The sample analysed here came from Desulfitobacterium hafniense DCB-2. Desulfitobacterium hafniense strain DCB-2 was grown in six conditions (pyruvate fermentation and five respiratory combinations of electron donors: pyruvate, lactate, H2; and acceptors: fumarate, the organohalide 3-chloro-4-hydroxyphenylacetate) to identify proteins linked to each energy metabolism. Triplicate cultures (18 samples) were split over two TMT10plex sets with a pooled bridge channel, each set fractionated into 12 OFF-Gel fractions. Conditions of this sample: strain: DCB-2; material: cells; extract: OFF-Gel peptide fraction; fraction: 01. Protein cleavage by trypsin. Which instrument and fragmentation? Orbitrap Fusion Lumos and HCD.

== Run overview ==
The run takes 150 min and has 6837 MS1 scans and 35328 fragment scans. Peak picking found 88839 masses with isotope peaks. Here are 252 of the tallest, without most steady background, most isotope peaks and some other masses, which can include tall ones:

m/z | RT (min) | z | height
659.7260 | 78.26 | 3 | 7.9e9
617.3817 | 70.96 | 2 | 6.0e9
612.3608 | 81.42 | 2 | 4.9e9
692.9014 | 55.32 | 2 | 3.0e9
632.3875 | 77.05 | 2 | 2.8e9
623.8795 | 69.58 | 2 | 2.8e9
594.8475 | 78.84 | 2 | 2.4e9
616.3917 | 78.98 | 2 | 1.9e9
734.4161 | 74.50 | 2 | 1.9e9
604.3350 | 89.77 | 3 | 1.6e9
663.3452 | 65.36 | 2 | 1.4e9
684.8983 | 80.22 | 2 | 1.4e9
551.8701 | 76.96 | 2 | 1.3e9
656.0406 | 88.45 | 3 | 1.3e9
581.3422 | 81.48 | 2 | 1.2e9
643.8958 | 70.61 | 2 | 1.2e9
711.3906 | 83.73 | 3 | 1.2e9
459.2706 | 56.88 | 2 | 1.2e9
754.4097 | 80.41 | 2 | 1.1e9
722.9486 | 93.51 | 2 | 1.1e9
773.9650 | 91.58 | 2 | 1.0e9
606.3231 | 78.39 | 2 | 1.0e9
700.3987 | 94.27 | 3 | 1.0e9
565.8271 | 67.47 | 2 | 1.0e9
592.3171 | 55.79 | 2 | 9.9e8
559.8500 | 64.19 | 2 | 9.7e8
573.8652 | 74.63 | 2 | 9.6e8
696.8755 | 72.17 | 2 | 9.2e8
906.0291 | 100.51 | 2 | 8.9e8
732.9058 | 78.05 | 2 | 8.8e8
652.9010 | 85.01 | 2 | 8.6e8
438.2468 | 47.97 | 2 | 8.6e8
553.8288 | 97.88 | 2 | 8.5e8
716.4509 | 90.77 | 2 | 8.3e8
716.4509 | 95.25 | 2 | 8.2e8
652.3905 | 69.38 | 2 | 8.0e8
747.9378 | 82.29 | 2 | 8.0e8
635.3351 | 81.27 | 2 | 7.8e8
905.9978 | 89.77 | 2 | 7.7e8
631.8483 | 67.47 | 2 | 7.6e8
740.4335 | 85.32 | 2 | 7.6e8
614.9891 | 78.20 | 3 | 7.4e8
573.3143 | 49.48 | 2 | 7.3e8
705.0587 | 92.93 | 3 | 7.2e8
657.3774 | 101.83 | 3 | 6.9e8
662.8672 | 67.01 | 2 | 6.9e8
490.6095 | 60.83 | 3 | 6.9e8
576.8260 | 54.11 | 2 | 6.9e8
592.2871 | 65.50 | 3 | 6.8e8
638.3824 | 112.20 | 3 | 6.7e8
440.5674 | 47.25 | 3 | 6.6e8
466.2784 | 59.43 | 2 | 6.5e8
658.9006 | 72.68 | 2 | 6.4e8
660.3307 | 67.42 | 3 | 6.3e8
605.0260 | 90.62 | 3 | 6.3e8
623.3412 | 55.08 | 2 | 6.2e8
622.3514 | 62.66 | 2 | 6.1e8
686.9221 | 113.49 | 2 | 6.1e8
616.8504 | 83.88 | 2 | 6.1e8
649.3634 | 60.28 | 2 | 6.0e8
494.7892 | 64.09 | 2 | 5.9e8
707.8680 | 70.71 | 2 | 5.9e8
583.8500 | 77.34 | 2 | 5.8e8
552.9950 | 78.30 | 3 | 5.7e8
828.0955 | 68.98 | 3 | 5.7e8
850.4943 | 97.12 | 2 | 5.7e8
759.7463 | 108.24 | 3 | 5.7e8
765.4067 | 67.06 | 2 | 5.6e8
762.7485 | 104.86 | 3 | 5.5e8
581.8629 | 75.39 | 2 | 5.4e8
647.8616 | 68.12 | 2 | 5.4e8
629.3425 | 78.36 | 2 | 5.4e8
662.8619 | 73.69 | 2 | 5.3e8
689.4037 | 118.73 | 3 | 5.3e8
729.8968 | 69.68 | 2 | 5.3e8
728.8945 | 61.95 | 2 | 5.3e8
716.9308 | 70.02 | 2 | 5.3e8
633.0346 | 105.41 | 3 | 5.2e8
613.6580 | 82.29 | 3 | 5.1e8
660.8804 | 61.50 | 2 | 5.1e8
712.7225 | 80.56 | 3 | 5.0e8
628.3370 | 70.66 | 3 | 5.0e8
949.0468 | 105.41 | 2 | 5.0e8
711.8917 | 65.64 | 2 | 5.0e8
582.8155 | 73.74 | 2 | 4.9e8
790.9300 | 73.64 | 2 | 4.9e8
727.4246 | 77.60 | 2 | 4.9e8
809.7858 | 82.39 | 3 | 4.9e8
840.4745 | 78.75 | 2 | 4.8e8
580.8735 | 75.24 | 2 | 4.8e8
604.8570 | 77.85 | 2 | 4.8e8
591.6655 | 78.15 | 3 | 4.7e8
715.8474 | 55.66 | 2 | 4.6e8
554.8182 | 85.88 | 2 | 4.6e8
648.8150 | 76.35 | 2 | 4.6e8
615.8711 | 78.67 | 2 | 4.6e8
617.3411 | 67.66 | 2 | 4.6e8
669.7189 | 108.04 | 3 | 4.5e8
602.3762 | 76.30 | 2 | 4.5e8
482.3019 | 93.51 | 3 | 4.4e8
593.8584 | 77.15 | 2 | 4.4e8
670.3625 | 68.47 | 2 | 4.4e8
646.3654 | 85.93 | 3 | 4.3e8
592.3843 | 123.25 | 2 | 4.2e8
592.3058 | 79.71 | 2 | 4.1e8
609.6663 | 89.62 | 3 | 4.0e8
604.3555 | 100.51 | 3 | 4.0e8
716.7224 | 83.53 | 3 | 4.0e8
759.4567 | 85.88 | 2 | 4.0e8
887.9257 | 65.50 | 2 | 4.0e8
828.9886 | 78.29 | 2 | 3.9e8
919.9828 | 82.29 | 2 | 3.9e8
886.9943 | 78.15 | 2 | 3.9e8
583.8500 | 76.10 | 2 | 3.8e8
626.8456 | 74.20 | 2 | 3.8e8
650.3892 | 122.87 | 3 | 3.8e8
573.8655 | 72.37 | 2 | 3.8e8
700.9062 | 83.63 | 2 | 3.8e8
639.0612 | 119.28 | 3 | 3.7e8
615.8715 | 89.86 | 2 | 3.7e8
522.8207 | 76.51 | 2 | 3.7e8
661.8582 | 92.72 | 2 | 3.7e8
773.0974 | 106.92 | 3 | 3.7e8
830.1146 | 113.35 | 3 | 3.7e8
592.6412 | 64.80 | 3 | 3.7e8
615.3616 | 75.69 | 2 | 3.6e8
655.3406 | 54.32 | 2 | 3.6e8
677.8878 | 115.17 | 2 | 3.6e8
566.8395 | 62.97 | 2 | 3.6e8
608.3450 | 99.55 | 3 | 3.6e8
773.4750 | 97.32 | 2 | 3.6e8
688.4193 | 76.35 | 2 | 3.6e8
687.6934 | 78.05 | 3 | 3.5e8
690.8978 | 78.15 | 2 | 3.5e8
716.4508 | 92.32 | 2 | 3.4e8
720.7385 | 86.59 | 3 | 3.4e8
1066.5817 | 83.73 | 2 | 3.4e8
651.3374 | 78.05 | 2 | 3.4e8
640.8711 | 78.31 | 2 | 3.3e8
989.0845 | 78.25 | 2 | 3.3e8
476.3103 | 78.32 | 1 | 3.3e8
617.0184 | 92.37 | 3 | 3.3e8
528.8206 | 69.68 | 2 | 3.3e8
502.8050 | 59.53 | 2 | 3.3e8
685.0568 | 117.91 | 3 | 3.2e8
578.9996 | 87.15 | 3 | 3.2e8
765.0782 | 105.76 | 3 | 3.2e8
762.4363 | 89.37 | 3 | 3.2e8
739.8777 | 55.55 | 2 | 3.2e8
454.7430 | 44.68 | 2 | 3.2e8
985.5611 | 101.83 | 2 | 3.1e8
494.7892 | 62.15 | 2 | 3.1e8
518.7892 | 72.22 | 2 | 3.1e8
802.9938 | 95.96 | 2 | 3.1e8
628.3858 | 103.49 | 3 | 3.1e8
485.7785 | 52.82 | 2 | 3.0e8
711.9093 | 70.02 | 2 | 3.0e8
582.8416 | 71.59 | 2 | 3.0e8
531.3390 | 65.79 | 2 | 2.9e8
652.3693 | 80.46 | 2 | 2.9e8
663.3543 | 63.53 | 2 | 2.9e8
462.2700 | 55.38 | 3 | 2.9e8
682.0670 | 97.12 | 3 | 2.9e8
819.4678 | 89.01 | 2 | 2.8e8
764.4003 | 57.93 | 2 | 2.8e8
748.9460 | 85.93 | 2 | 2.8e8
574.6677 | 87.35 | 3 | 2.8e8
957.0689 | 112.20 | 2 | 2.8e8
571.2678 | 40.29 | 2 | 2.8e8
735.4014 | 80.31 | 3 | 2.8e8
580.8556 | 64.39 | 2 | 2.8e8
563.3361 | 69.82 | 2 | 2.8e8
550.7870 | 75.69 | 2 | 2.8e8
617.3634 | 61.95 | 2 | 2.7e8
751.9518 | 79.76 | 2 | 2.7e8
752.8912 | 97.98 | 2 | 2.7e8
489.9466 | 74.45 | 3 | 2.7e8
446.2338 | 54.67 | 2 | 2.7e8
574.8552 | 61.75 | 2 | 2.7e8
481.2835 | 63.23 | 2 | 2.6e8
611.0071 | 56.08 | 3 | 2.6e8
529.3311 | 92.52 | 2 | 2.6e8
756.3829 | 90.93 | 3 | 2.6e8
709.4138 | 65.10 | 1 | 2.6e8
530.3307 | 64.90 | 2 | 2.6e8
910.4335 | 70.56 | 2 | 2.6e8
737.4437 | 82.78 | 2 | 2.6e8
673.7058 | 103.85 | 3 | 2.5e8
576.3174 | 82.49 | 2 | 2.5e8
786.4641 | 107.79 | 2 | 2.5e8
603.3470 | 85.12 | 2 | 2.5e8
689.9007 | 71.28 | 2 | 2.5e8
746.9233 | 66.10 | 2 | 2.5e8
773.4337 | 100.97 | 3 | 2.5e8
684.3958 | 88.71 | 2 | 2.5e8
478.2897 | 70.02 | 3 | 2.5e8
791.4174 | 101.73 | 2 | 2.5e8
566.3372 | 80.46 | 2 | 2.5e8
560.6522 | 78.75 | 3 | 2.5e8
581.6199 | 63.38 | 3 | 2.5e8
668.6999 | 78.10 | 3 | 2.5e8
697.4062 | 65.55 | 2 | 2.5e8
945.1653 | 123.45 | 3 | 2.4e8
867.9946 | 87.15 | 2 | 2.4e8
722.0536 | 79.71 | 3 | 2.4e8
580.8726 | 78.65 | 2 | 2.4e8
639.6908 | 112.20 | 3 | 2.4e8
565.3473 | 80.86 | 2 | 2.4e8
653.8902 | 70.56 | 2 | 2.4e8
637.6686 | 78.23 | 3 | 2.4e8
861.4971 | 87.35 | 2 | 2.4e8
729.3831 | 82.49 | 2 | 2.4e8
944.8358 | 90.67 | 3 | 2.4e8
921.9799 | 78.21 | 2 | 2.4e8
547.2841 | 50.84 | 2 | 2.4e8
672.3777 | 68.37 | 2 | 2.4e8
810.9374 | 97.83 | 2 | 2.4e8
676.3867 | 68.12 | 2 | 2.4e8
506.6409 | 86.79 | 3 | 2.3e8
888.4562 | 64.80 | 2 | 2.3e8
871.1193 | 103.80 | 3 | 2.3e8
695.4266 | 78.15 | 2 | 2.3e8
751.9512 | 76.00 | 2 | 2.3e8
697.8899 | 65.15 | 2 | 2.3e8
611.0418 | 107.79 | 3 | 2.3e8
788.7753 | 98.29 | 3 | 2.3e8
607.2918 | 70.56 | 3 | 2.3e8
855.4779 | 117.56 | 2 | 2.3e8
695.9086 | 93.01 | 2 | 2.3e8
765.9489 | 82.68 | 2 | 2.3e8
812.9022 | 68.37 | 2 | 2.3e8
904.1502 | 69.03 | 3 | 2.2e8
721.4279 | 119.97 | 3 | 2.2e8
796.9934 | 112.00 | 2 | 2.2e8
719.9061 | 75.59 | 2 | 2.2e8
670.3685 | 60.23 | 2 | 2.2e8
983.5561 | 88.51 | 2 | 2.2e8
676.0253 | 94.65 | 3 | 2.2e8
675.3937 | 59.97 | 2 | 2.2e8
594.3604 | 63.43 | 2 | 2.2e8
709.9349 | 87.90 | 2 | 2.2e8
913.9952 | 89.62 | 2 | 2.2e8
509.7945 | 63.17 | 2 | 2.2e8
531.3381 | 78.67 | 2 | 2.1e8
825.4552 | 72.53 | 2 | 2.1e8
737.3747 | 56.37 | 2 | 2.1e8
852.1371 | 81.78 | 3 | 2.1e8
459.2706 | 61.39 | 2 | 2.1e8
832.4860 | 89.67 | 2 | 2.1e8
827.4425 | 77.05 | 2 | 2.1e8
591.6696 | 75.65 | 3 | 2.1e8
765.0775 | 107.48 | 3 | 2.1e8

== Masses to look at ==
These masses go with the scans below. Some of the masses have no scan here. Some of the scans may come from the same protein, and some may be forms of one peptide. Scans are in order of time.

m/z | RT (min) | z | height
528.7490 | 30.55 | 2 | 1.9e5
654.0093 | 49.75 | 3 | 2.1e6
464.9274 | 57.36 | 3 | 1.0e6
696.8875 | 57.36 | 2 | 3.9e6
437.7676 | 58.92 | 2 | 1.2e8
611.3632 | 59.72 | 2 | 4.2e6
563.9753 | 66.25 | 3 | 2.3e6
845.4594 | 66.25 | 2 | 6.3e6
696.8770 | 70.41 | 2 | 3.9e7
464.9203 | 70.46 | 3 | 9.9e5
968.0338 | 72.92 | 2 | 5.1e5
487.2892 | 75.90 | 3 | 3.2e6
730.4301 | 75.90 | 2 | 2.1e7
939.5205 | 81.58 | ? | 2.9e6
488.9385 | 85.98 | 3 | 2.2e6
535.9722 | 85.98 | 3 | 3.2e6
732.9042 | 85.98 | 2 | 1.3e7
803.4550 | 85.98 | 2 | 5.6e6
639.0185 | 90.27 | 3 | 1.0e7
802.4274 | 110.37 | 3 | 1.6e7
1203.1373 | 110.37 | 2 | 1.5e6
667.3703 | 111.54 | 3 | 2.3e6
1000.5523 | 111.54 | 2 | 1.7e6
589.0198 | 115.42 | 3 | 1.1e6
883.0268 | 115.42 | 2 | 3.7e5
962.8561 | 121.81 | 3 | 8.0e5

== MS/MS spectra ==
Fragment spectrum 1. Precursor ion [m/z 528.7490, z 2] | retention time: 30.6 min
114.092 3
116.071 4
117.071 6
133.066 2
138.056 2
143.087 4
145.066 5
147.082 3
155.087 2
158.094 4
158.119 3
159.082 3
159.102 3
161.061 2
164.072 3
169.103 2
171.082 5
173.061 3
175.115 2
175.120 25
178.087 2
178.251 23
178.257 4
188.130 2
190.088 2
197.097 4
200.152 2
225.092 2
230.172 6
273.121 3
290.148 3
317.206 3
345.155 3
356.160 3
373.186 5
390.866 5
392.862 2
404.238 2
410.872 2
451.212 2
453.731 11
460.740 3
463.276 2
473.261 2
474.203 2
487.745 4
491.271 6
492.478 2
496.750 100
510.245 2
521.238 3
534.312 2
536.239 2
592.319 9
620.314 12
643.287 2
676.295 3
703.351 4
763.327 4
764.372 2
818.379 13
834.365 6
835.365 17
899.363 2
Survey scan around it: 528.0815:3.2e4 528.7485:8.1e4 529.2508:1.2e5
Peak assignments:
mz,ion
496.750,p-CH4SO^2
175.120,y1
818.379,b6-CH4SO
620.314,b4
592.319,a4
230.172,intact tag
491.271,b3
373.186,y3-CH4SO
158.094,y1-NH3
703.351,b5-CH4SO
317.206,b1
273.121,y2-NH3
290.148,y2
676.295,y6-CH4SO
463.276,a3
473.261,b3-H2O
404.238,b2
Ranked matches:
#1 (tmt)-SSSEM(ox)DR 99%
From: Formylmethanofuran dehydrogenase subunit E region (Dhaf_0346, B8G1P0)

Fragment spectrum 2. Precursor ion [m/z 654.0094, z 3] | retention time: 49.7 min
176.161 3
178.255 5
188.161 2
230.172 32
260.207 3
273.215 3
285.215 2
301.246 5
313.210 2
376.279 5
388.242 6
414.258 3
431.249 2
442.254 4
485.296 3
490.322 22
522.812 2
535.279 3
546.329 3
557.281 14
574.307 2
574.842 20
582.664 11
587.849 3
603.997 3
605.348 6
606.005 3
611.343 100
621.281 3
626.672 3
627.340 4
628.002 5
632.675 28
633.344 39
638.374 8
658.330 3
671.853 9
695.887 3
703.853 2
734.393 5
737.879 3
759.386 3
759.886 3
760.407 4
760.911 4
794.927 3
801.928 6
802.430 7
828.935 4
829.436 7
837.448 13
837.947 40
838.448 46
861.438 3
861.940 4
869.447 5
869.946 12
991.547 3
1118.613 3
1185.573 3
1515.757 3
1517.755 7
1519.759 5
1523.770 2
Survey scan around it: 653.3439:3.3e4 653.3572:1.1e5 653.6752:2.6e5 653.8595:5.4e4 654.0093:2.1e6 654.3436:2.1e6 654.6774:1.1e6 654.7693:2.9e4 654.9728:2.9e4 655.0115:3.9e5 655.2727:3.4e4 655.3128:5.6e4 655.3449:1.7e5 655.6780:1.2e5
Peak assignments:
mz,ion
230.172,intact tag
632.675,p-CH4SO^3
490.322,y2
557.281,b3-CH4SO
605.348,y3
376.279,y1
734.393,y4
442.254,b2-CH4SO
546.329,y5^2
621.281,b3
658.330,b4-CH4SO
Ranked matches:
#1 (tmt)-M(ox)EDTM(ox)K(tmt)EDNK(tmt) 99%
From: Prokaryotic membrane lipoprotein lipid attachment site profile (Dhaf_4593, B8FWU6)

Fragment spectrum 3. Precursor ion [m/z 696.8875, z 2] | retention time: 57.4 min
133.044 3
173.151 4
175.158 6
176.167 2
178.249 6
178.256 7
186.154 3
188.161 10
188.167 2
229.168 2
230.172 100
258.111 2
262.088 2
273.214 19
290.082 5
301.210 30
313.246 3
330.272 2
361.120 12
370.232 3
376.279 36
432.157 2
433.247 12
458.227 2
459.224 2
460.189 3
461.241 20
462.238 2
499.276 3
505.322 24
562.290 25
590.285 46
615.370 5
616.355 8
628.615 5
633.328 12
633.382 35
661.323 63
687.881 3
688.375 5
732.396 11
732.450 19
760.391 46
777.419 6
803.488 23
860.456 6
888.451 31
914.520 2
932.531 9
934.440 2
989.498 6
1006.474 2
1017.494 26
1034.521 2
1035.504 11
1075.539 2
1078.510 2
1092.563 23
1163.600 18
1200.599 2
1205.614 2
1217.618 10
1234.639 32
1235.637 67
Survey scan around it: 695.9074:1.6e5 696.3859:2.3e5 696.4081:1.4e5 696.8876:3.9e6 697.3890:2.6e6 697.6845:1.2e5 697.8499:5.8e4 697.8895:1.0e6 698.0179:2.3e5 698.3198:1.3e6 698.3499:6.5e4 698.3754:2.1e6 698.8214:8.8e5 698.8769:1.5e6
Peak assignments:
mz,ion
230.172,intact tag
661.323,b4
760.391,b5
590.285,b3
376.279,y1
633.382,y3
888.451,b6
301.210,b1
1017.494,b7
562.290,a3
505.322,y2
803.488,y5
1092.563,y7
461.241,b2
732.450,y4
273.214,a1
361.120,internal C(cam)EA
633.328,a4
433.247,a2
732.396,a5
932.531,y6
616.355,y3-NH3
989.498,a7
860.456,a6
688.375,p-NH3^2
290.082,internal C(cam)E
615.370,y3-H2O
687.881,p-H2O^2
133.044,immonium C(cam)
460.189,internal C(cam)EAV
1075.539,y7-NH3
262.088,internal C(cam)E-CO
914.520,y6-H2O
258.111,internal QE
Ranked matches:
#1 (tmt)-AC(cam)EAVQEK(tmt) 99%
From: Formylmethanofuran dehydrogenase subunit E region (Dhaf_0346, B8G1P0)

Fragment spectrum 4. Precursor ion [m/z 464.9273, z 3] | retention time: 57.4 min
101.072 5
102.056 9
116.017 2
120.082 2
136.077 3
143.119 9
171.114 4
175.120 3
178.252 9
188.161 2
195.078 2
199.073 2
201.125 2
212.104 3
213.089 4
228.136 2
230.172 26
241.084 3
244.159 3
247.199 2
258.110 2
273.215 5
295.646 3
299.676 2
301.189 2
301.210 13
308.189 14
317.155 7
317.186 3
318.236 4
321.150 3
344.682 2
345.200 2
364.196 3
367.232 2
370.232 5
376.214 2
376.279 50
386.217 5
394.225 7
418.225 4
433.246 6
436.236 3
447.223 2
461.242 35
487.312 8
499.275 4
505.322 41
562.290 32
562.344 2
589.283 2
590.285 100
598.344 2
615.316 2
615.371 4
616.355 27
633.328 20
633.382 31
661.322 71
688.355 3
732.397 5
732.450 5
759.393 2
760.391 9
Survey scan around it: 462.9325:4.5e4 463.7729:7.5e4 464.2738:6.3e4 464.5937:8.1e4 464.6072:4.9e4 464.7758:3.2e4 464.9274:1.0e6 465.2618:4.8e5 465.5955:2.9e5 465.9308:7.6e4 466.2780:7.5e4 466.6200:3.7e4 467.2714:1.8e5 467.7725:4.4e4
The same neutral mass as scan 3, in a different charge state and at about the same time. Recurring here: that scan's b2, b3, b4, b5, y1, y2, y3 and y4.
Peak assignments:
mz,ion
590.285,b3
661.322,b4
376.279,y1
505.322,y2
461.242,b2
562.290,a3
633.382,y3
616.355,y3-NH3
230.172,intact tag
633.328,a4
308.189,y3-H2O^2
301.210,b1
760.391,b5
143.119,internal AV-CO
102.056,immonium E
487.312,y2-H2O
433.246,a2
101.072,immonium Q
732.450,y4
732.397,a5
273.215,a1
171.114,internal AV
615.371,y3-H2O
244.159,y2-H2O^2
228.136,internal VQ
258.110,internal QE
Ranked matches:
#1 (tmt)-AC(cam)EAVQEK(tmt) 99%
From: Formylmethanofuran dehydrogenase subunit E region (Dhaf_0346, B8G1P0)

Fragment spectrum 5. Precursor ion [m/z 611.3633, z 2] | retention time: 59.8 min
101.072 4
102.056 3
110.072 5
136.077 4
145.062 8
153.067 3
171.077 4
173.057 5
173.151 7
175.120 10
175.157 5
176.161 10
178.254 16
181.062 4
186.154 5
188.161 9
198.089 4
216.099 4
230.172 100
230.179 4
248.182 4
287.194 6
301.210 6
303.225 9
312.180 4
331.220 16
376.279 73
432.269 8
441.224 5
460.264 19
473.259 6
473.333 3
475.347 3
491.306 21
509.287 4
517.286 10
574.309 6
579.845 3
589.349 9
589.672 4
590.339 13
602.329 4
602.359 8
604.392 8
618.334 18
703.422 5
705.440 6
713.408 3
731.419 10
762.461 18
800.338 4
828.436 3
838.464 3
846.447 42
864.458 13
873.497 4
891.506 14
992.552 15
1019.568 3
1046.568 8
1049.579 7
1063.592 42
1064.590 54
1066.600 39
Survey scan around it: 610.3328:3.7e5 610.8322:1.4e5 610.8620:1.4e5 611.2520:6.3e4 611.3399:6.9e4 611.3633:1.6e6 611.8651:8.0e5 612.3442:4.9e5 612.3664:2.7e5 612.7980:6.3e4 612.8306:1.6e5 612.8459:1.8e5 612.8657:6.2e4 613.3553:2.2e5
Peak assignments:
mz,ion
230.172,intact tag
376.279,y1
846.447,b6
491.306,y2
460.264,b2
618.334,b4
762.461,y5
331.220,b1
891.506,y6
590.339,a4
731.419,b5
517.286,b3
303.225,a1
604.392,y3
432.269,a2
602.359,p-H2O^2
705.440,y4
703.422,a5
873.497,y6-H2O
102.056,immonium E
713.408,b5-H2O
828.436,b6-H2O
Ranked matches:
#1 (tmt)-TEGTIDK(tmt) 99%
From: Proteinase inhibitor I4 serpin (Dhaf_0296, B8G0U4)

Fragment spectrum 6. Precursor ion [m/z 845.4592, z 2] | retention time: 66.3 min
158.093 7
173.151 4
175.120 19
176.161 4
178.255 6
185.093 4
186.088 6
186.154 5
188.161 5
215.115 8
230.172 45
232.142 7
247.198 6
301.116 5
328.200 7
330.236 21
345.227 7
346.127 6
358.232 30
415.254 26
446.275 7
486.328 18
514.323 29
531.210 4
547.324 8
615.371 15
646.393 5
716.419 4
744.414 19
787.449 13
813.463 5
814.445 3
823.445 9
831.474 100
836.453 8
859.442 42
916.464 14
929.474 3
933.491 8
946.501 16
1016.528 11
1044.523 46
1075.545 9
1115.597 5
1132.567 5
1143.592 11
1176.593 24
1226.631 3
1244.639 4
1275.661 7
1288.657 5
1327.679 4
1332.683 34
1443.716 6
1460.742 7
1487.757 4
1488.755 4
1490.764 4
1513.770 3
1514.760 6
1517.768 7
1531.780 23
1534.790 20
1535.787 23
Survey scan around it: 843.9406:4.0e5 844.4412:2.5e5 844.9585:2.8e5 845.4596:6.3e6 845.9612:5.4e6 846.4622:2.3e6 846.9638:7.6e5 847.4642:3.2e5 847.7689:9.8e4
Peak assignments:
mz,ion
831.474,y8
1044.523,b8
230.172,intact tag
859.442,b6
1332.683,y13
358.232,b1
514.323,b3
415.254,b2
1176.593,y11
330.236,a1
175.120,y1
744.414,b5
486.328,a3
946.501,y9
615.371,b4
916.464,b7
1143.592,b9
1016.528,a8
1075.545,y10
215.115,y2-NH3
547.324,y5
836.453,p-H2O^2
328.200,y3-NH3
446.275,y4
158.093,y1-NH3
345.227,y3
1275.661,y12
232.142,y2
186.088,internal GQ
346.127,internal TED
813.463,y8-H2O
301.116,internal DGQ
646.393,y6
1115.597,a9
1244.639,b10
1327.679,b11-H2O
716.419,a5
814.445,y8-NH3
1226.631,b10-H2O
929.474,y9-NH3
Ranked matches:
#1 (tmt)-QGVTEDGQVTTLGR 99%
From: Aspartokinase (Dhaf_3659, B8FQY9)

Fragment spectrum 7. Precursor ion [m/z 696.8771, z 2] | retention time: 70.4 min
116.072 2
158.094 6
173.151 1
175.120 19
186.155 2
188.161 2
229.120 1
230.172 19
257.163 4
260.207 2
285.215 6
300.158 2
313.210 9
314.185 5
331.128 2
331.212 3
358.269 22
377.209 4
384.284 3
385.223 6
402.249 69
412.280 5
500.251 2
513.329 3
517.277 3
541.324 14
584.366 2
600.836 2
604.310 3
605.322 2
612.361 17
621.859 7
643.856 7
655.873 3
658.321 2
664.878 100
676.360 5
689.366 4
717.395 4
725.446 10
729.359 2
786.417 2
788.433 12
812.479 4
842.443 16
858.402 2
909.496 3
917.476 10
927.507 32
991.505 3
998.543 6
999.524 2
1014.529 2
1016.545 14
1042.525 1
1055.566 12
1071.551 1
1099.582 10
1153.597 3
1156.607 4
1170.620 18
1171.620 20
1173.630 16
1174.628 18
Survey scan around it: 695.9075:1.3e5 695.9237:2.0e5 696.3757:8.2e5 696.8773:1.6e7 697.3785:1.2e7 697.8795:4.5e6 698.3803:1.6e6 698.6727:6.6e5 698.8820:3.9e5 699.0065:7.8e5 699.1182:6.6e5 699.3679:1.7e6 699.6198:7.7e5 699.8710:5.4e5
Peak assignments:
mz,ion
664.878,p-CH4SO^2
402.249,y4
927.507,b7-CH4SO
230.172,intact tag
175.120,y1
612.361,b4-CH4SO
541.324,b3-CH4SO
1016.545,y10
788.433,y8
1055.566,b9-CH4SO
917.476,y9
725.446,b5-CH4SO
158.094,y1-NH3
385.223,y4-NH3
998.543,y10-H2O
412.280,b2-CH4SO
314.185,y3-NH3
676.360,b4
812.479,b6-CH4SO
257.163,y2-NH3
377.209,b1
717.395,y7
517.277,y5
991.505,b7
604.310,y6
331.212,y3
605.322,b3
999.524,y10-NH3
500.251,y5-NH3
300.158,internal VEA
331.128,internal SDAG
Ranked matches:
#1 (tmt)-M(ox)VEALSDAGVR 99%
From: Aspartokinase (Dhaf_3659, B8FQY9)

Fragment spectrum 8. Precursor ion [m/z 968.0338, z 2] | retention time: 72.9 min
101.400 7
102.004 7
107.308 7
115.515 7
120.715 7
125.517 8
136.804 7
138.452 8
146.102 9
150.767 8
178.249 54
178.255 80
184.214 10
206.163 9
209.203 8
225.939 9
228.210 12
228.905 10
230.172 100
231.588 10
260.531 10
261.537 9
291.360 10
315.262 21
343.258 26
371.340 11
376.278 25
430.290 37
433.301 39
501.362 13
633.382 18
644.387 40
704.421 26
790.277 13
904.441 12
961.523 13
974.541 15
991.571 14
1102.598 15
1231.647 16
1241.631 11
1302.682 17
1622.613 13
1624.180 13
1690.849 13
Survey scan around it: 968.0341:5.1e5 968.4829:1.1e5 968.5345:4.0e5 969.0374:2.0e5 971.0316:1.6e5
Peak assignments:
mz,ion
230.172,intact tag
644.387,b4
433.301,y2
430.290,b2
343.258,b1
704.421,y5
376.278,y1
315.262,a1
633.382,y4
1302.682,b10
1231.647,b9
1102.598,b8
974.541,b7
501.362,a3
961.523,y7
Ranked matches:
#1 (tmt)-LSVDTTQQEAAEGK(tmt) 99%
From: Prepilin-type N-terminal cleavage/methylation domain-containing protein (Dhaf_3525, B8FQ82)

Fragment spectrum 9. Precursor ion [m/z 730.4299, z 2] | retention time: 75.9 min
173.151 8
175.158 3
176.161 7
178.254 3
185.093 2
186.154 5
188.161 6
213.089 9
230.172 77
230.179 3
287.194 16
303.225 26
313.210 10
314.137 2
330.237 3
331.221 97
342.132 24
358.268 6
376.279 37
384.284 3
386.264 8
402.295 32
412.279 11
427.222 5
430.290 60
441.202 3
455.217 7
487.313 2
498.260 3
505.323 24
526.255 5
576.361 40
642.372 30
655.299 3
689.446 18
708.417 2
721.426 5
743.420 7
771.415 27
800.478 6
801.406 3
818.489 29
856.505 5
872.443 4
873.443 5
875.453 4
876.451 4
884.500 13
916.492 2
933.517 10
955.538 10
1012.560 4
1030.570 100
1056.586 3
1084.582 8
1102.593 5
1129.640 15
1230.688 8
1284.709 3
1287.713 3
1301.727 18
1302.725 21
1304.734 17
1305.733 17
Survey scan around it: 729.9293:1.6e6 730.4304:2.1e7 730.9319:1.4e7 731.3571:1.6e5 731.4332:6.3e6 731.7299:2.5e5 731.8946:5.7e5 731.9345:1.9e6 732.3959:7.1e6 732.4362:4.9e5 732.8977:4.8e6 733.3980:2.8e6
Peak assignments:
mz,ion
1030.570,y7
331.221,b1
230.172,intact tag
430.290,b2
576.361,y3
376.279,y1
402.295,a2
642.372,b4
818.489,y5
771.415,b5
303.225,a1
342.132,internal PDE
505.323,y2
689.446,y4
1129.640,y8
884.500,b6
412.279,b2-H2O
933.517,y6
955.538,b7
213.089,internal PD
1084.582,b8
455.217,internal PDEI
743.420,a5
800.478,y5-H2O
358.268,y1-H2O
856.505,a6
721.426,p-H2O^2
526.255,internal PDEIA
1012.560,y7-H2O
655.299,internal PDEIAE
1056.586,a8
441.202,internal VPDE
487.313,y2-H2O
185.093,internal PD-CO
916.492,y6-NH3
Ranked matches:
#1 (tmt)-TVPDEIAEK(tmt) 99%
From: Aspartokinase (Dhaf_3659, B8FQY9)

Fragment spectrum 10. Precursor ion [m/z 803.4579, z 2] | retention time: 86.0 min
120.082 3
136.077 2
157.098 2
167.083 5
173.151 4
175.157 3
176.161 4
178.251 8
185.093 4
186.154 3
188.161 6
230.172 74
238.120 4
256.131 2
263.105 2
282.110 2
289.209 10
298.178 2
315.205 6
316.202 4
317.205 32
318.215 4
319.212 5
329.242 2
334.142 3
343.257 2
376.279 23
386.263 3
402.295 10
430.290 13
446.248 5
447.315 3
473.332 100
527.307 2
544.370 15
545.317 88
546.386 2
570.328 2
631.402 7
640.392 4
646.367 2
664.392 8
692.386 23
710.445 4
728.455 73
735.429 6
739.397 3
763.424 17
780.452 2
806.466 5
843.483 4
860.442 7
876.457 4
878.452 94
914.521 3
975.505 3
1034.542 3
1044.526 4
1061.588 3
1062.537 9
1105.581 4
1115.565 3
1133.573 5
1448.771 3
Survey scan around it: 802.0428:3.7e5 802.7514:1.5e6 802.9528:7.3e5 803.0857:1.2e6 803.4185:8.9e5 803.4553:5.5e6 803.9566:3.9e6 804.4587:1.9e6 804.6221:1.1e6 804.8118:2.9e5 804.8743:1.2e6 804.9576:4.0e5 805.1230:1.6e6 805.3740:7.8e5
Peak assignments:
mz,ion
473.332,y2
878.452,b6
545.317,b3
230.172,intact tag
728.455,y5
317.205,b1
692.386,b4
376.279,y1
763.424,b5
544.370,y3
430.290,b2
289.209,a1
402.295,a2
1062.537,b8
664.392,a4
631.402,y4
860.442,b6-H2O
735.429,a5
167.083,internal PS-H2O
1133.573,b9
1044.526,b8-H2O
843.483,y6
185.093,internal PS
1105.581,a9
710.445,y5-H2O
238.120,internal PSA-H2O
1061.588,y8
1034.542,a8
120.082,immonium F
334.142,internal DFA
1115.565,b9-H2O
975.505,b7
914.521,y7
527.307,b3-H2O
157.098,internal PS-CO
256.131,internal PSA
263.105,internal DF
Ranked matches:
#1 (tmt)-SLDFADPSAPK(tmt) 99%
From: Proteinase inhibitor I4 serpin (Dhaf_0296, B8G0U4)

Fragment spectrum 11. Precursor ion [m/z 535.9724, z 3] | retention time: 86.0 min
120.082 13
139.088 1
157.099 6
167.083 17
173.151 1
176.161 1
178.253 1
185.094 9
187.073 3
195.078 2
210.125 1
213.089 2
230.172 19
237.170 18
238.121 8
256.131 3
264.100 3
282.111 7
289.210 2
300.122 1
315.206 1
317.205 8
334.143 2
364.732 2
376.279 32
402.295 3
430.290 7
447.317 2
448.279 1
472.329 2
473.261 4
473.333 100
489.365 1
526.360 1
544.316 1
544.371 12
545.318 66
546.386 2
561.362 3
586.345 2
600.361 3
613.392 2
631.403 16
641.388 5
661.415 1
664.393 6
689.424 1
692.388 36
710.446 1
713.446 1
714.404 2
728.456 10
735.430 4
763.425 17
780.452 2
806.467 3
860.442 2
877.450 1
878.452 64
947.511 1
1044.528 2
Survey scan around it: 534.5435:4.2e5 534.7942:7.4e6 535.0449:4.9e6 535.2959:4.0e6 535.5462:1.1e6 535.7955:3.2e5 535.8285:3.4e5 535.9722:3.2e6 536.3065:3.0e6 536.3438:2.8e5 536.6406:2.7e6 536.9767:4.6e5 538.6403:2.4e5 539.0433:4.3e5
The same neutral mass as scan 10, in a different charge state and at about the same time. Recurring here: scan 10's b4, b5, b6, y1, y2, y3, y4 and y5.
Peak assignments:
mz,ion
473.333,y2
545.318,b3
878.452,b6
692.388,b4
376.279,y1
230.172,intact tag
237.170,y2^2
167.083,internal PS-H2O
763.425,b5
631.403,y4
120.082,immonium F
544.371,y3
728.456,y5
185.094,internal PS
238.121,internal PSA-H2O
317.205,b1
430.290,b2
282.111,internal DPS-H2O
157.099,internal PS-CO
664.393,a4
735.430,a5
402.295,a2
256.131,internal PSA
187.073,internal AD
1044.528,b8-H2O
364.732,y5^2
860.442,b6-H2O
334.143,internal DFA
289.210,a1
613.392,y4-H2O
213.089,internal DP
300.122,internal DPS
526.360,y3-H2O
710.446,y5-H2O
Ranked matches:
#1 (tmt)-SLDFADPSAPK(tmt) 99%
From: Proteinase inhibitor I4 serpin (Dhaf_0296, B8G0U4)

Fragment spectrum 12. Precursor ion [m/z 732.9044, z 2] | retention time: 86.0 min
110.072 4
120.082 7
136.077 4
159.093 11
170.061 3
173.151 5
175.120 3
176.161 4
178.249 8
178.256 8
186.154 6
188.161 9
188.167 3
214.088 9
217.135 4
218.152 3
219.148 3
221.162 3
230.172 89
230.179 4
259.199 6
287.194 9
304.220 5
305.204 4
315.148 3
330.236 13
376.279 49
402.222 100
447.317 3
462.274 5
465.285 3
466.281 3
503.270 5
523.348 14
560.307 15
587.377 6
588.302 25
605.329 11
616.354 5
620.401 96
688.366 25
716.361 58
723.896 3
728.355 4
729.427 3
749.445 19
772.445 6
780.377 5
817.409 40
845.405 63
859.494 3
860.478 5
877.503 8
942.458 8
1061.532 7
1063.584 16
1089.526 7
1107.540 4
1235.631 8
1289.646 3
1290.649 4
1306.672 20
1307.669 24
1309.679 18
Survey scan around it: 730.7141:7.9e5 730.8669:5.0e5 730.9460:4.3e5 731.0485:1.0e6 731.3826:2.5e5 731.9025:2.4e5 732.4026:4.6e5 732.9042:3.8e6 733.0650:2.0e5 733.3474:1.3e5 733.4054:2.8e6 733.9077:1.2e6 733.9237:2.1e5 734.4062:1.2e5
Peak assignments:
mz,ion
402.222,b2
620.401,y3
230.172,intact tag
845.405,b5
716.361,b4
376.279,y1
817.409,a5
588.302,b3
688.366,a4
749.445,y4
1063.584,y6
560.307,a3
523.348,y2
159.093,immonium W
287.194,b1
942.458,b6
877.503,y5
1061.532,a7
120.082,immonium F
1089.526,b7
259.199,a1
860.478,y5-NH3
723.896,p-H2O^2
315.148,internal WQ
859.494,y5-H2O
Ranked matches:
#1 (tmt)-GDWQEPFK(tmt) 99%
From: Proteinase inhibitor I4 serpin (Dhaf_0296, B8G0U4)

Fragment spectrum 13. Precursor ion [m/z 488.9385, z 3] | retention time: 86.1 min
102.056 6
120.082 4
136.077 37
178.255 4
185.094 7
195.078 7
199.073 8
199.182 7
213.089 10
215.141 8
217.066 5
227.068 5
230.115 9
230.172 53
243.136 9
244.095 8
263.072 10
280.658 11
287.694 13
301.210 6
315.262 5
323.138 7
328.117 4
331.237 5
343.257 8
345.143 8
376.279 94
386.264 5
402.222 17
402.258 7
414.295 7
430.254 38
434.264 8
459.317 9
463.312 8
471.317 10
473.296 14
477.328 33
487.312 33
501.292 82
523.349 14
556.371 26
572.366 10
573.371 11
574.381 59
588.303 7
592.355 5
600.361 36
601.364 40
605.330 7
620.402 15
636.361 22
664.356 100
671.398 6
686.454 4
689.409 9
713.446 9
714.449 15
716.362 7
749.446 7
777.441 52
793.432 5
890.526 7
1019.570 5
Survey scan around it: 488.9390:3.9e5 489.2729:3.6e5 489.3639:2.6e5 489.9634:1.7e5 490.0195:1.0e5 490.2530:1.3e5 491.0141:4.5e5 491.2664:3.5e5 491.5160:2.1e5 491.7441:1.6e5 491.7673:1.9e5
Same neutral mass as scan 12, in a different charge state and at about the same time. Shared peaks include scan 12's b2, b3, b4, y1, y2, y3 and y4.
Peak assignments:
mz,ion
376.279,y1
230.172,intact tag
430.254,y5-H2O^2
402.222,b2
620.402,y3
523.349,y2
749.446,y4
588.303,b3
716.362,b4
102.056,immonium E
120.082,immonium F
Ranked matches:
#1 (tmt)-GDWQEPFK(tmt) 99%
From: Proteinase inhibitor I4 serpin (Dhaf_0296, B8G0U4)

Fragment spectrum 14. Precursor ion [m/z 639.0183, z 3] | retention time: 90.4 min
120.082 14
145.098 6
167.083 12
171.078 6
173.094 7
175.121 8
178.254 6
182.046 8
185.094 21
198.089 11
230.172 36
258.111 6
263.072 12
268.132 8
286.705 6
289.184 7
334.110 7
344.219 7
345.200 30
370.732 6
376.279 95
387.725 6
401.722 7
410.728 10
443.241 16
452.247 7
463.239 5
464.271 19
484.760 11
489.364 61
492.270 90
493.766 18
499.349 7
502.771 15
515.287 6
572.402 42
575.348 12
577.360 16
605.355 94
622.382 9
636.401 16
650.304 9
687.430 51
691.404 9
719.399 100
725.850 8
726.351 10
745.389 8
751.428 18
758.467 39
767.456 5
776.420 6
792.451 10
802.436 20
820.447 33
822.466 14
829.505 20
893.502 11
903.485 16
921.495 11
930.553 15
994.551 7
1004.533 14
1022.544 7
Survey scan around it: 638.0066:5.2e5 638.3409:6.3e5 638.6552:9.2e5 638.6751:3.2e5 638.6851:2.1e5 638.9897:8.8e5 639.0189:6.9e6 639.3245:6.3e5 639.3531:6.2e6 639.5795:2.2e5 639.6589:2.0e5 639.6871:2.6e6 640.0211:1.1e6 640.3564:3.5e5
Peak assignments:
mz,ion
719.399,b4
376.279,y1
605.355,b3
492.270,b2
489.364,y2
687.430,y4-CH4SO
572.402,y3-CH4SO
758.467,y5-CH4SO
230.172,intact tag
820.447,b5
345.200,b1
829.505,y6-CH4SO
802.436,b5-H2O
464.271,a2
751.428,y4
577.360,a3
903.485,b6-H2O
636.401,y3
930.553,y7-CH4SO
120.082,immonium F
822.466,y5
1004.533,b7-H2O
263.072,internal DM(ox)
921.495,b6
893.502,y6
792.451,a5
691.404,a4
173.094,internal TA
334.110,internal ADM(ox)
994.551,y7
1022.544,b7
145.098,internal TA-CO
258.111,internal AAD
Ranked matches:
#1 (tmt)-DFINTTTAADM(ox)LK(tmt) 99%
From: Proteinase inhibitor I4 serpin (Dhaf_0296, B8G0U4)

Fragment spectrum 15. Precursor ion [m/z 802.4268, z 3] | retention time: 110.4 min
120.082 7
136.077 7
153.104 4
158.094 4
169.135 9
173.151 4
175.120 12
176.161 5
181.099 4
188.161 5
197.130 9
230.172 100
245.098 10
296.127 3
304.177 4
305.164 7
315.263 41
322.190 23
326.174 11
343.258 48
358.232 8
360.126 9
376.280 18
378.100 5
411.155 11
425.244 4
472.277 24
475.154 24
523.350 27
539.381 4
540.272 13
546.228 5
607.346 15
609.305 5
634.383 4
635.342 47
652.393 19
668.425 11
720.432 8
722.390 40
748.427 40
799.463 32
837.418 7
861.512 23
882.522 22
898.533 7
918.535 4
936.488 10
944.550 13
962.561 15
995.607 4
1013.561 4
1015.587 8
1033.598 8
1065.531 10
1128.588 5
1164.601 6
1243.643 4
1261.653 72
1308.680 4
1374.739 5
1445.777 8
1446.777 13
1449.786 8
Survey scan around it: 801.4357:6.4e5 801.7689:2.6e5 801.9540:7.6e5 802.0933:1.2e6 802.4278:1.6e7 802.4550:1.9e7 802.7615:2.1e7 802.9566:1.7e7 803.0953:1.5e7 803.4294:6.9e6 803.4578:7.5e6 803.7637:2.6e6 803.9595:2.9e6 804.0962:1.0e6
Peak assignments:
mz,ion
230.172,intact tag
635.342,b3
748.427,b4
799.463,y4
523.350,y2
472.277,b2
475.154,internal PM(ox)DD
861.512,b5
652.393,y3
376.280,y1
607.346,a3
962.561,b6
944.550,b6-H2O
360.126,internal PM(ox)D
1015.587,b7-H2O
358.232,b1
720.432,a4
1033.598,b7
898.533,y5
136.077,immonium Y
120.082,immonium F
1128.588,y7
378.100,internal M(ox)DD
1308.680,y9-CH4SO
1013.561,y6
634.383,y3-H2O
Ranked matches:
#1 (tmt)-QNYILTAPM(ox)DDVFEFK(tmt) 99%
From: Formylmethanofuran dehydrogenase subunit E region (Dhaf_0346, B8G1P0)

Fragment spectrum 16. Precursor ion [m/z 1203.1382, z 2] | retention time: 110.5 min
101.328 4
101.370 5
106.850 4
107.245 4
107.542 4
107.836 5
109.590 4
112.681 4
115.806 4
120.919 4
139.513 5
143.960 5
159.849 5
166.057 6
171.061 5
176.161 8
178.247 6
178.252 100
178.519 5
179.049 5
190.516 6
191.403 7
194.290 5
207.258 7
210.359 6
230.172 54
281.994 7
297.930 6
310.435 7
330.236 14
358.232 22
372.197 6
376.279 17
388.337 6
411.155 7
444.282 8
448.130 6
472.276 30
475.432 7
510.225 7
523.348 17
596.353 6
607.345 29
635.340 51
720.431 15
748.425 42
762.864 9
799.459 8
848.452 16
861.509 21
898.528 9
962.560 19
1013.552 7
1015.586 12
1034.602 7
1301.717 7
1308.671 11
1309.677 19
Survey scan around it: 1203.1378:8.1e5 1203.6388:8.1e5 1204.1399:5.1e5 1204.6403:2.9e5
The same neutral mass as scan 15, in a different charge state and at about the same time. Shared peaks include that scan's b4, b5, b6, y1, y2, y4, y5 and y6.
Peak assignments:
mz,ion
230.172,intact tag
635.340,b3
748.425,b4
472.276,b2
607.345,a3
358.232,b1
861.509,b5
962.560,b6
523.348,y2
376.279,y1
720.431,a4
330.236,a1
1015.586,b7-H2O
1308.671,y9-CH4SO
898.528,y5
444.282,a2
799.459,y4
1013.552,y6
Ranked matches:
#1 (tmt)-QNYILTAPM(ox)DDVFEFK(tmt) 99%
From: Formylmethanofuran dehydrogenase subunit E region (Dhaf_0346, B8G1P0)

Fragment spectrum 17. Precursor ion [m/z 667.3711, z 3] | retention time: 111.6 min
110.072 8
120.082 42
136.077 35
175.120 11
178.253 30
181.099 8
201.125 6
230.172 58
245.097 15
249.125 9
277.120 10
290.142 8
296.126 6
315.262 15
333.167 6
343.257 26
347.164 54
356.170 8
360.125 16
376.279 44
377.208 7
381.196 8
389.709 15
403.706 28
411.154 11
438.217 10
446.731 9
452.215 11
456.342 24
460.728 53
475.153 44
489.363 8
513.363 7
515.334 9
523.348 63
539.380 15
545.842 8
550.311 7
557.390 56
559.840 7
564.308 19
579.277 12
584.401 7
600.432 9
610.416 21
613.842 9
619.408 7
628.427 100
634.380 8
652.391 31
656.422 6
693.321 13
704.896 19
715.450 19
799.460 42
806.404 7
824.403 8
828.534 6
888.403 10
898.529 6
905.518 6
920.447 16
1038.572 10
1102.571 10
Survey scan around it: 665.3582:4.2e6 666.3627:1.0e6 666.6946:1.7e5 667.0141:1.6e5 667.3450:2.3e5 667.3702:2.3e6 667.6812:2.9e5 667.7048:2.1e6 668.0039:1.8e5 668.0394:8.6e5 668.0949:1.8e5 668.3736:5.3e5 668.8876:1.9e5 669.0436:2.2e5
Against scan 15, this peptide measures about 405.17 Da lighter. Recurring here: scan 15's y1, y2, y3, y4 and y5. Shifted by that mass: scan 15's b4 to 343.257 (b1 here), b5 to 456.342 (b2 here), b6 to 557.390 (b3 here), b7 to 628.427 (b4 here).
Peak assignments:
mz,ion
628.427,b4
523.348,y2
230.172,intact tag
557.390,b3
376.279,y1
475.153,internal PM(ox)DD
799.460,y4
120.082,immonium F
652.391,y3
343.257,b1
456.342,b2
610.416,b4-H2O
360.125,internal PM(ox)D
539.380,b3-H2O
315.262,a1
245.097,internal PM(ox)
1102.571,b8
1038.572,b8-CH4SO
277.120,internal FE
249.125,internal FE-CO
600.432,a4
634.380,y3-H2O
898.529,y5
Ranked matches:
#1 (tmt)-ILTAPM(ox)DDVFEFK(tmt) 85%
#2 (tmt)-ILTAP(ox)MDDVFEFK(tmt) 15%
The site of the modification is ambiguous.
From: Formylmethanofuran dehydrogenase subunit E region (Dhaf_0346, B8G1P0)

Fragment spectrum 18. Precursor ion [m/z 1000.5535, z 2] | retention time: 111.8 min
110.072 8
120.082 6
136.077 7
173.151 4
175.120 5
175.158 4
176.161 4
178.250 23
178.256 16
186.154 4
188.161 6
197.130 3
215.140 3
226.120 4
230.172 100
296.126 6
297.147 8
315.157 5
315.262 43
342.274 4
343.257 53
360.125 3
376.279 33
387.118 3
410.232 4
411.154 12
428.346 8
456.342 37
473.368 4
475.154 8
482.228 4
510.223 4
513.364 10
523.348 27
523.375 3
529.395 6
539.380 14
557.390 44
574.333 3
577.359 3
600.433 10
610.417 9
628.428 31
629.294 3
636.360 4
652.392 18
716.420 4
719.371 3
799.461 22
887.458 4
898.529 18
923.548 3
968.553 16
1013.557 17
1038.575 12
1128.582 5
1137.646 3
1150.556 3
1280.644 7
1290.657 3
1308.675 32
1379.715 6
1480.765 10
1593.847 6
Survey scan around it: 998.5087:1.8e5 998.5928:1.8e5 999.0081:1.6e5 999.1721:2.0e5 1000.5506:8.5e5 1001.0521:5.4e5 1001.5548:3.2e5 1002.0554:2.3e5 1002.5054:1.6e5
The same neutral mass as scan 17, at another charge and at about the same time. The peaks in common include that scan's b2, b3, b4, y1, y2, y3, y4 and y5.
Peak assignments:
mz,ion
230.172,intact tag
343.257,b1
557.390,b3
315.262,a1
456.342,b2
376.279,y1
1308.675,y9-CH4SO
628.428,b4
523.348,y2
799.461,y4
898.529,y5
652.392,y3
1013.557,y6
968.553,p-CH4SO^2
539.380,b3-H2O
1038.575,b8-CH4SO
1480.765,y11-CH4SO
600.433,a4
610.417,b4-H2O
428.346,a2
475.154,internal PM(ox)DD
1593.847,y12-CH4SO
1379.715,y10-CH4SO
529.395,a3
120.082,immonium F
1128.582,y7
215.140,internal LT
1137.646,b9-CH4SO
923.548,b7-CH4SO
360.125,internal PM(ox)D
197.130,internal LT-H2O
Ranked matches:
#1 (tmt)-ILTAPM(ox)DDVFEFK(tmt) 90%
#2 (tmt)-ILTAP(ox)MDDVFEFK(tmt) 10%
The site of the modification is ambiguous.
From: Formylmethanofuran dehydrogenase subunit E region (Dhaf_0346, B8G1P0)

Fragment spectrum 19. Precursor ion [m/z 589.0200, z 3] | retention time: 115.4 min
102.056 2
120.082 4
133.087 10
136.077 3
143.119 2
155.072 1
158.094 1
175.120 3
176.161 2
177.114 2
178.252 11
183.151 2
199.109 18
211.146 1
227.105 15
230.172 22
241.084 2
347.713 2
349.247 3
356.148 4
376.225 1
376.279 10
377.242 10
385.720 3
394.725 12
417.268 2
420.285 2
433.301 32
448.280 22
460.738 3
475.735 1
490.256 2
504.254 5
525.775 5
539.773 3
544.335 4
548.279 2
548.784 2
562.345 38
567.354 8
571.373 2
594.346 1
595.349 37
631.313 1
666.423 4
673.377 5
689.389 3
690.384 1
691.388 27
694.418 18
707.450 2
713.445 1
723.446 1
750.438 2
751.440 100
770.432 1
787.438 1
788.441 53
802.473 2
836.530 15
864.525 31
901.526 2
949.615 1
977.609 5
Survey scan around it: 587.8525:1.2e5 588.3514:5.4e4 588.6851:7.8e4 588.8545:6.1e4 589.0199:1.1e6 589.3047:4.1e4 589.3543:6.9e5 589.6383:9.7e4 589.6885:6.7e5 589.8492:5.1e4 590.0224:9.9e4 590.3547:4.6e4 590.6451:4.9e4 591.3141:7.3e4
Peak assignments:
mz,ion
751.440,b5
788.441,y5
562.345,y3
595.349,b3
433.301,y2
864.525,b6
691.388,y4
448.280,b2
230.172,intact tag
199.109,internal PE-CO
694.418,b4
227.105,internal PE
836.530,a6
394.725,y5^2
376.279,y1
377.242,b1
567.354,a3
977.609,b7
673.377,y4-H2O
544.335,y3-H2O
120.082,immonium F
666.423,a4
356.148,internal PEE
385.720,y5-H2O^2
349.247,a1
420.285,a2
901.526,y6
102.056,immonium E
183.151,internal LP-CO
723.446,a5
211.146,internal LP
770.432,y5-H2O
949.615,a7
Ranked matches:
#1 (tmt)-FAFVGILPEEGK(tmt) 99%
From: Proteinase inhibitor I4 serpin (Dhaf_0296, B8G0U4)

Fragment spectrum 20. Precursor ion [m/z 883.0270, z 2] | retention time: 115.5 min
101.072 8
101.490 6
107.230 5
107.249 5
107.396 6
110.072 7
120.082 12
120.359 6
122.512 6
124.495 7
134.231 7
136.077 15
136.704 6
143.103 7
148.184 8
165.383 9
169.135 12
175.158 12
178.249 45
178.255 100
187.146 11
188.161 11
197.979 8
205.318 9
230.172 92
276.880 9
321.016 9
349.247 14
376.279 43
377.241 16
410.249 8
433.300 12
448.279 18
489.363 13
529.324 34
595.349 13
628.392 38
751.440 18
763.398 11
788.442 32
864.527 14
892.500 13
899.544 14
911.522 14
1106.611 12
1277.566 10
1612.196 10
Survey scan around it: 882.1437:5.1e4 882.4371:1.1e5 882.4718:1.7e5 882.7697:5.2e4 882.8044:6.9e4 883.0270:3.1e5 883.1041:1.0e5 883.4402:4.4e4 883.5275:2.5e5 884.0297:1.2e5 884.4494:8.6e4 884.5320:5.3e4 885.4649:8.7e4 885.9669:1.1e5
Same neutral mass as scan 19, in a different charge state and at about the same time. Shared peaks include scan 19's b1, b2, b3, b5, b6, y1, y2 and y5.
Peak assignments:
mz,ion
230.172,intact tag
376.279,y1
788.442,y5
448.279,b2
751.440,b5
377.241,b1
864.527,b6
349.247,a1
595.349,b3
433.300,y2
120.082,immonium F
Ranked matches:
#1 (tmt)-FAFVGILPEEGK(tmt) 99%
From: Proteinase inhibitor I4 serpin (Dhaf_0296, B8G0U4)

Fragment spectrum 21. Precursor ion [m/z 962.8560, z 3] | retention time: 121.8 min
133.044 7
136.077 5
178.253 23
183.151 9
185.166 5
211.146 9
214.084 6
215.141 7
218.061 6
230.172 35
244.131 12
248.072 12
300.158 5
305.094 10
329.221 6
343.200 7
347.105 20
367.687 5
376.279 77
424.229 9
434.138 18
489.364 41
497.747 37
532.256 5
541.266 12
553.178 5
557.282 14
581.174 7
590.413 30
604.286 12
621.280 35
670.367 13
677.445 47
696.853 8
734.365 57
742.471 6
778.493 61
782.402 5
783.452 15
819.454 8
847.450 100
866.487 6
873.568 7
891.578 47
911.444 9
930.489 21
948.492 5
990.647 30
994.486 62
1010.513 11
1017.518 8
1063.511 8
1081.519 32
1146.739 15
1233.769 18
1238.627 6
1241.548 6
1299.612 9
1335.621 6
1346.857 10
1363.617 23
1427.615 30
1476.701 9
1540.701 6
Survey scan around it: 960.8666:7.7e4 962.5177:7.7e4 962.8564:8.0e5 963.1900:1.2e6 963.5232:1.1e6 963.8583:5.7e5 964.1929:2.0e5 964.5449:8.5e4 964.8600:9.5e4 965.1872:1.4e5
Peak assignments:
mz,ion
847.450,b5
376.279,y1
994.486,b6
778.493,y5
734.365,b4
891.578,y6
677.445,y4
489.364,y2
230.172,intact tag
621.280,b3
1081.519,b7
1427.615,b10
590.413,y3
990.647,y7
1363.617,b10-CH4SO
930.489,b6-CH4SO
347.105,internal C(cam)GE
434.138,internal SC(cam)GE
1233.769,y10
783.452,b5-CH4SO
1146.739,y9
557.282,b3-CH4SO
670.367,b4-CH4SO
244.131,internal SGV
248.072,internal SC(cam)
305.094,internal SC(cam)G
1346.857,y11
1476.701,b11-CH4SO
1017.518,b7-CH4SO
1063.511,b7-H2O
819.454,a5
343.200,internal SGVV
215.141,internal LT
873.568,y6-H2O
133.044,immonium C(cam)
218.061,internal C(cam)G
1540.701,b11
1241.548,b8
300.158,internal GEI
Ranked matches:
#1 (tmt)-EM(ox)DLLM(ox)SC(cam)GEIISGVVLTSTLK(tmt) 99%
From: Aspartokinase (Dhaf_3659, B8FQY9)

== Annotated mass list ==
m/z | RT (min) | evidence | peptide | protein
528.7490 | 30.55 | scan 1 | (tmt)-SSSEM(ox)DR | Formylmethanofuran dehydrogenase subunit E region (B8G1P0)
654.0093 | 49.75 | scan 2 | (tmt)-M(ox)EDTM(ox)K(tmt)EDNK(tmt) | Prokaryotic membrane lipoprotein lipid attachment site profile (B8FWU6)
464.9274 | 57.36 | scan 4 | (tmt)-AC(cam)EAVQEK(tmt) | Formylmethanofuran dehydrogenase subunit E region (B8G1P0)
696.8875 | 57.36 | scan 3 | (tmt)-AC(cam)EAVQEK(tmt) | Formylmethanofuran dehydrogenase subunit E region (B8G1P0)
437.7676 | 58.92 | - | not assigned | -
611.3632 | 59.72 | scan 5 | (tmt)-TEGTIDK(tmt) | Proteinase inhibitor I4 serpin (B8G0U4)
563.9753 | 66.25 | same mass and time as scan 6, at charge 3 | (tmt)-QGVTEDGQVTTLGR | Aspartokinase (B8FQY9)
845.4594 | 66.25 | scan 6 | (tmt)-QGVTEDGQVTTLGR | Aspartokinase (B8FQY9)
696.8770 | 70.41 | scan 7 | (tmt)-M(ox)VEALSDAGVR | Aspartokinase (B8FQY9)
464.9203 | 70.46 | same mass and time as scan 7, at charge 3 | (tmt)-M(ox)VEALSDAGVR | Aspartokinase (B8FQY9)
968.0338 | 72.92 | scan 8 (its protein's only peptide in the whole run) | (tmt)-LSVDTTQQEAAEGK(tmt) | Prepilin-type N-terminal cleavage/methylation domain-containing protein (B8FQ82) (rests on one peptide)
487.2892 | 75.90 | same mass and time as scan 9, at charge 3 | (tmt)-TVPDEIAEK(tmt) | Aspartokinase (B8FQY9)
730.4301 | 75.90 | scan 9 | (tmt)-TVPDEIAEK(tmt) | Aspartokinase (B8FQY9)
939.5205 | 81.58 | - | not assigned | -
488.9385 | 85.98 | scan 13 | (tmt)-GDWQEPFK(tmt) | Proteinase inhibitor I4 serpin (B8G0U4)
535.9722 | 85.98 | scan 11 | (tmt)-SLDFADPSAPK(tmt) | Proteinase inhibitor I4 serpin (B8G0U4)
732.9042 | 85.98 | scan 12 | (tmt)-GDWQEPFK(tmt) | Proteinase inhibitor I4 serpin (B8G0U4)
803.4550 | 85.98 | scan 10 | (tmt)-SLDFADPSAPK(tmt) | Proteinase inhibitor I4 serpin (B8G0U4)
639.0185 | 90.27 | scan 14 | (tmt)-DFINTTTAADM(ox)LK(tmt) | Proteinase inhibitor I4 serpin (B8G0U4)
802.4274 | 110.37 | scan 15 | (tmt)-QNYILTAPM(ox)DDVFEFK(tmt) | Formylmethanofuran dehydrogenase subunit E region (B8G1P0)
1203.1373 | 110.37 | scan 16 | (tmt)-QNYILTAPM(ox)DDVFEFK(tmt) | Formylmethanofuran dehydrogenase subunit E region (B8G1P0)
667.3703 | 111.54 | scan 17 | (tmt)-ILTAPM(ox)DDVFEFK(tmt) (site uncertain) | Formylmethanofuran dehydrogenase subunit E region (B8G1P0)
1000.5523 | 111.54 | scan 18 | (tmt)-ILTAPM(ox)DDVFEFK(tmt) (site uncertain) | Formylmethanofuran dehydrogenase subunit E region (B8G1P0)
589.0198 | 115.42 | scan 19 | (tmt)-FAFVGILPEEGK(tmt) | Proteinase inhibitor I4 serpin (B8G0U4)
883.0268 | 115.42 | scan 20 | (tmt)-FAFVGILPEEGK(tmt) | Proteinase inhibitor I4 serpin (B8G0U4)
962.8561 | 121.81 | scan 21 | (tmt)-EM(ox)DLLM(ox)SC(cam)GEIISGVVLTSTLK(tmt) | Aspartokinase (B8FQY9)

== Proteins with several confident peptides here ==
- Scans 1, 3, 4, 15, 16, 17 and 18: 4 peptides of Formylmethanofuran dehydrogenase subunit E region (Dhaf_0346, B8G1P0). These scans cover residues 26-33, 99-105 and 109-124 of its 174 residues.
- Scans 5, 10, 11, 12, 13, 14, 19 and 20: 5 peptides of Proteinase inhibitor I4 serpin (Dhaf_0296, B8G0U4). These scans cover residues 169-179, 189-195, 216-223, 270-281 and 285-297 of its 423 residues.
- Scans 6, 7, 9 and 21: 4 peptides of Aspartokinase (Dhaf_3659, B8FQY9). These scans cover residues 70-91, 142-155, 317-325 and 363-373 of its 409 residues.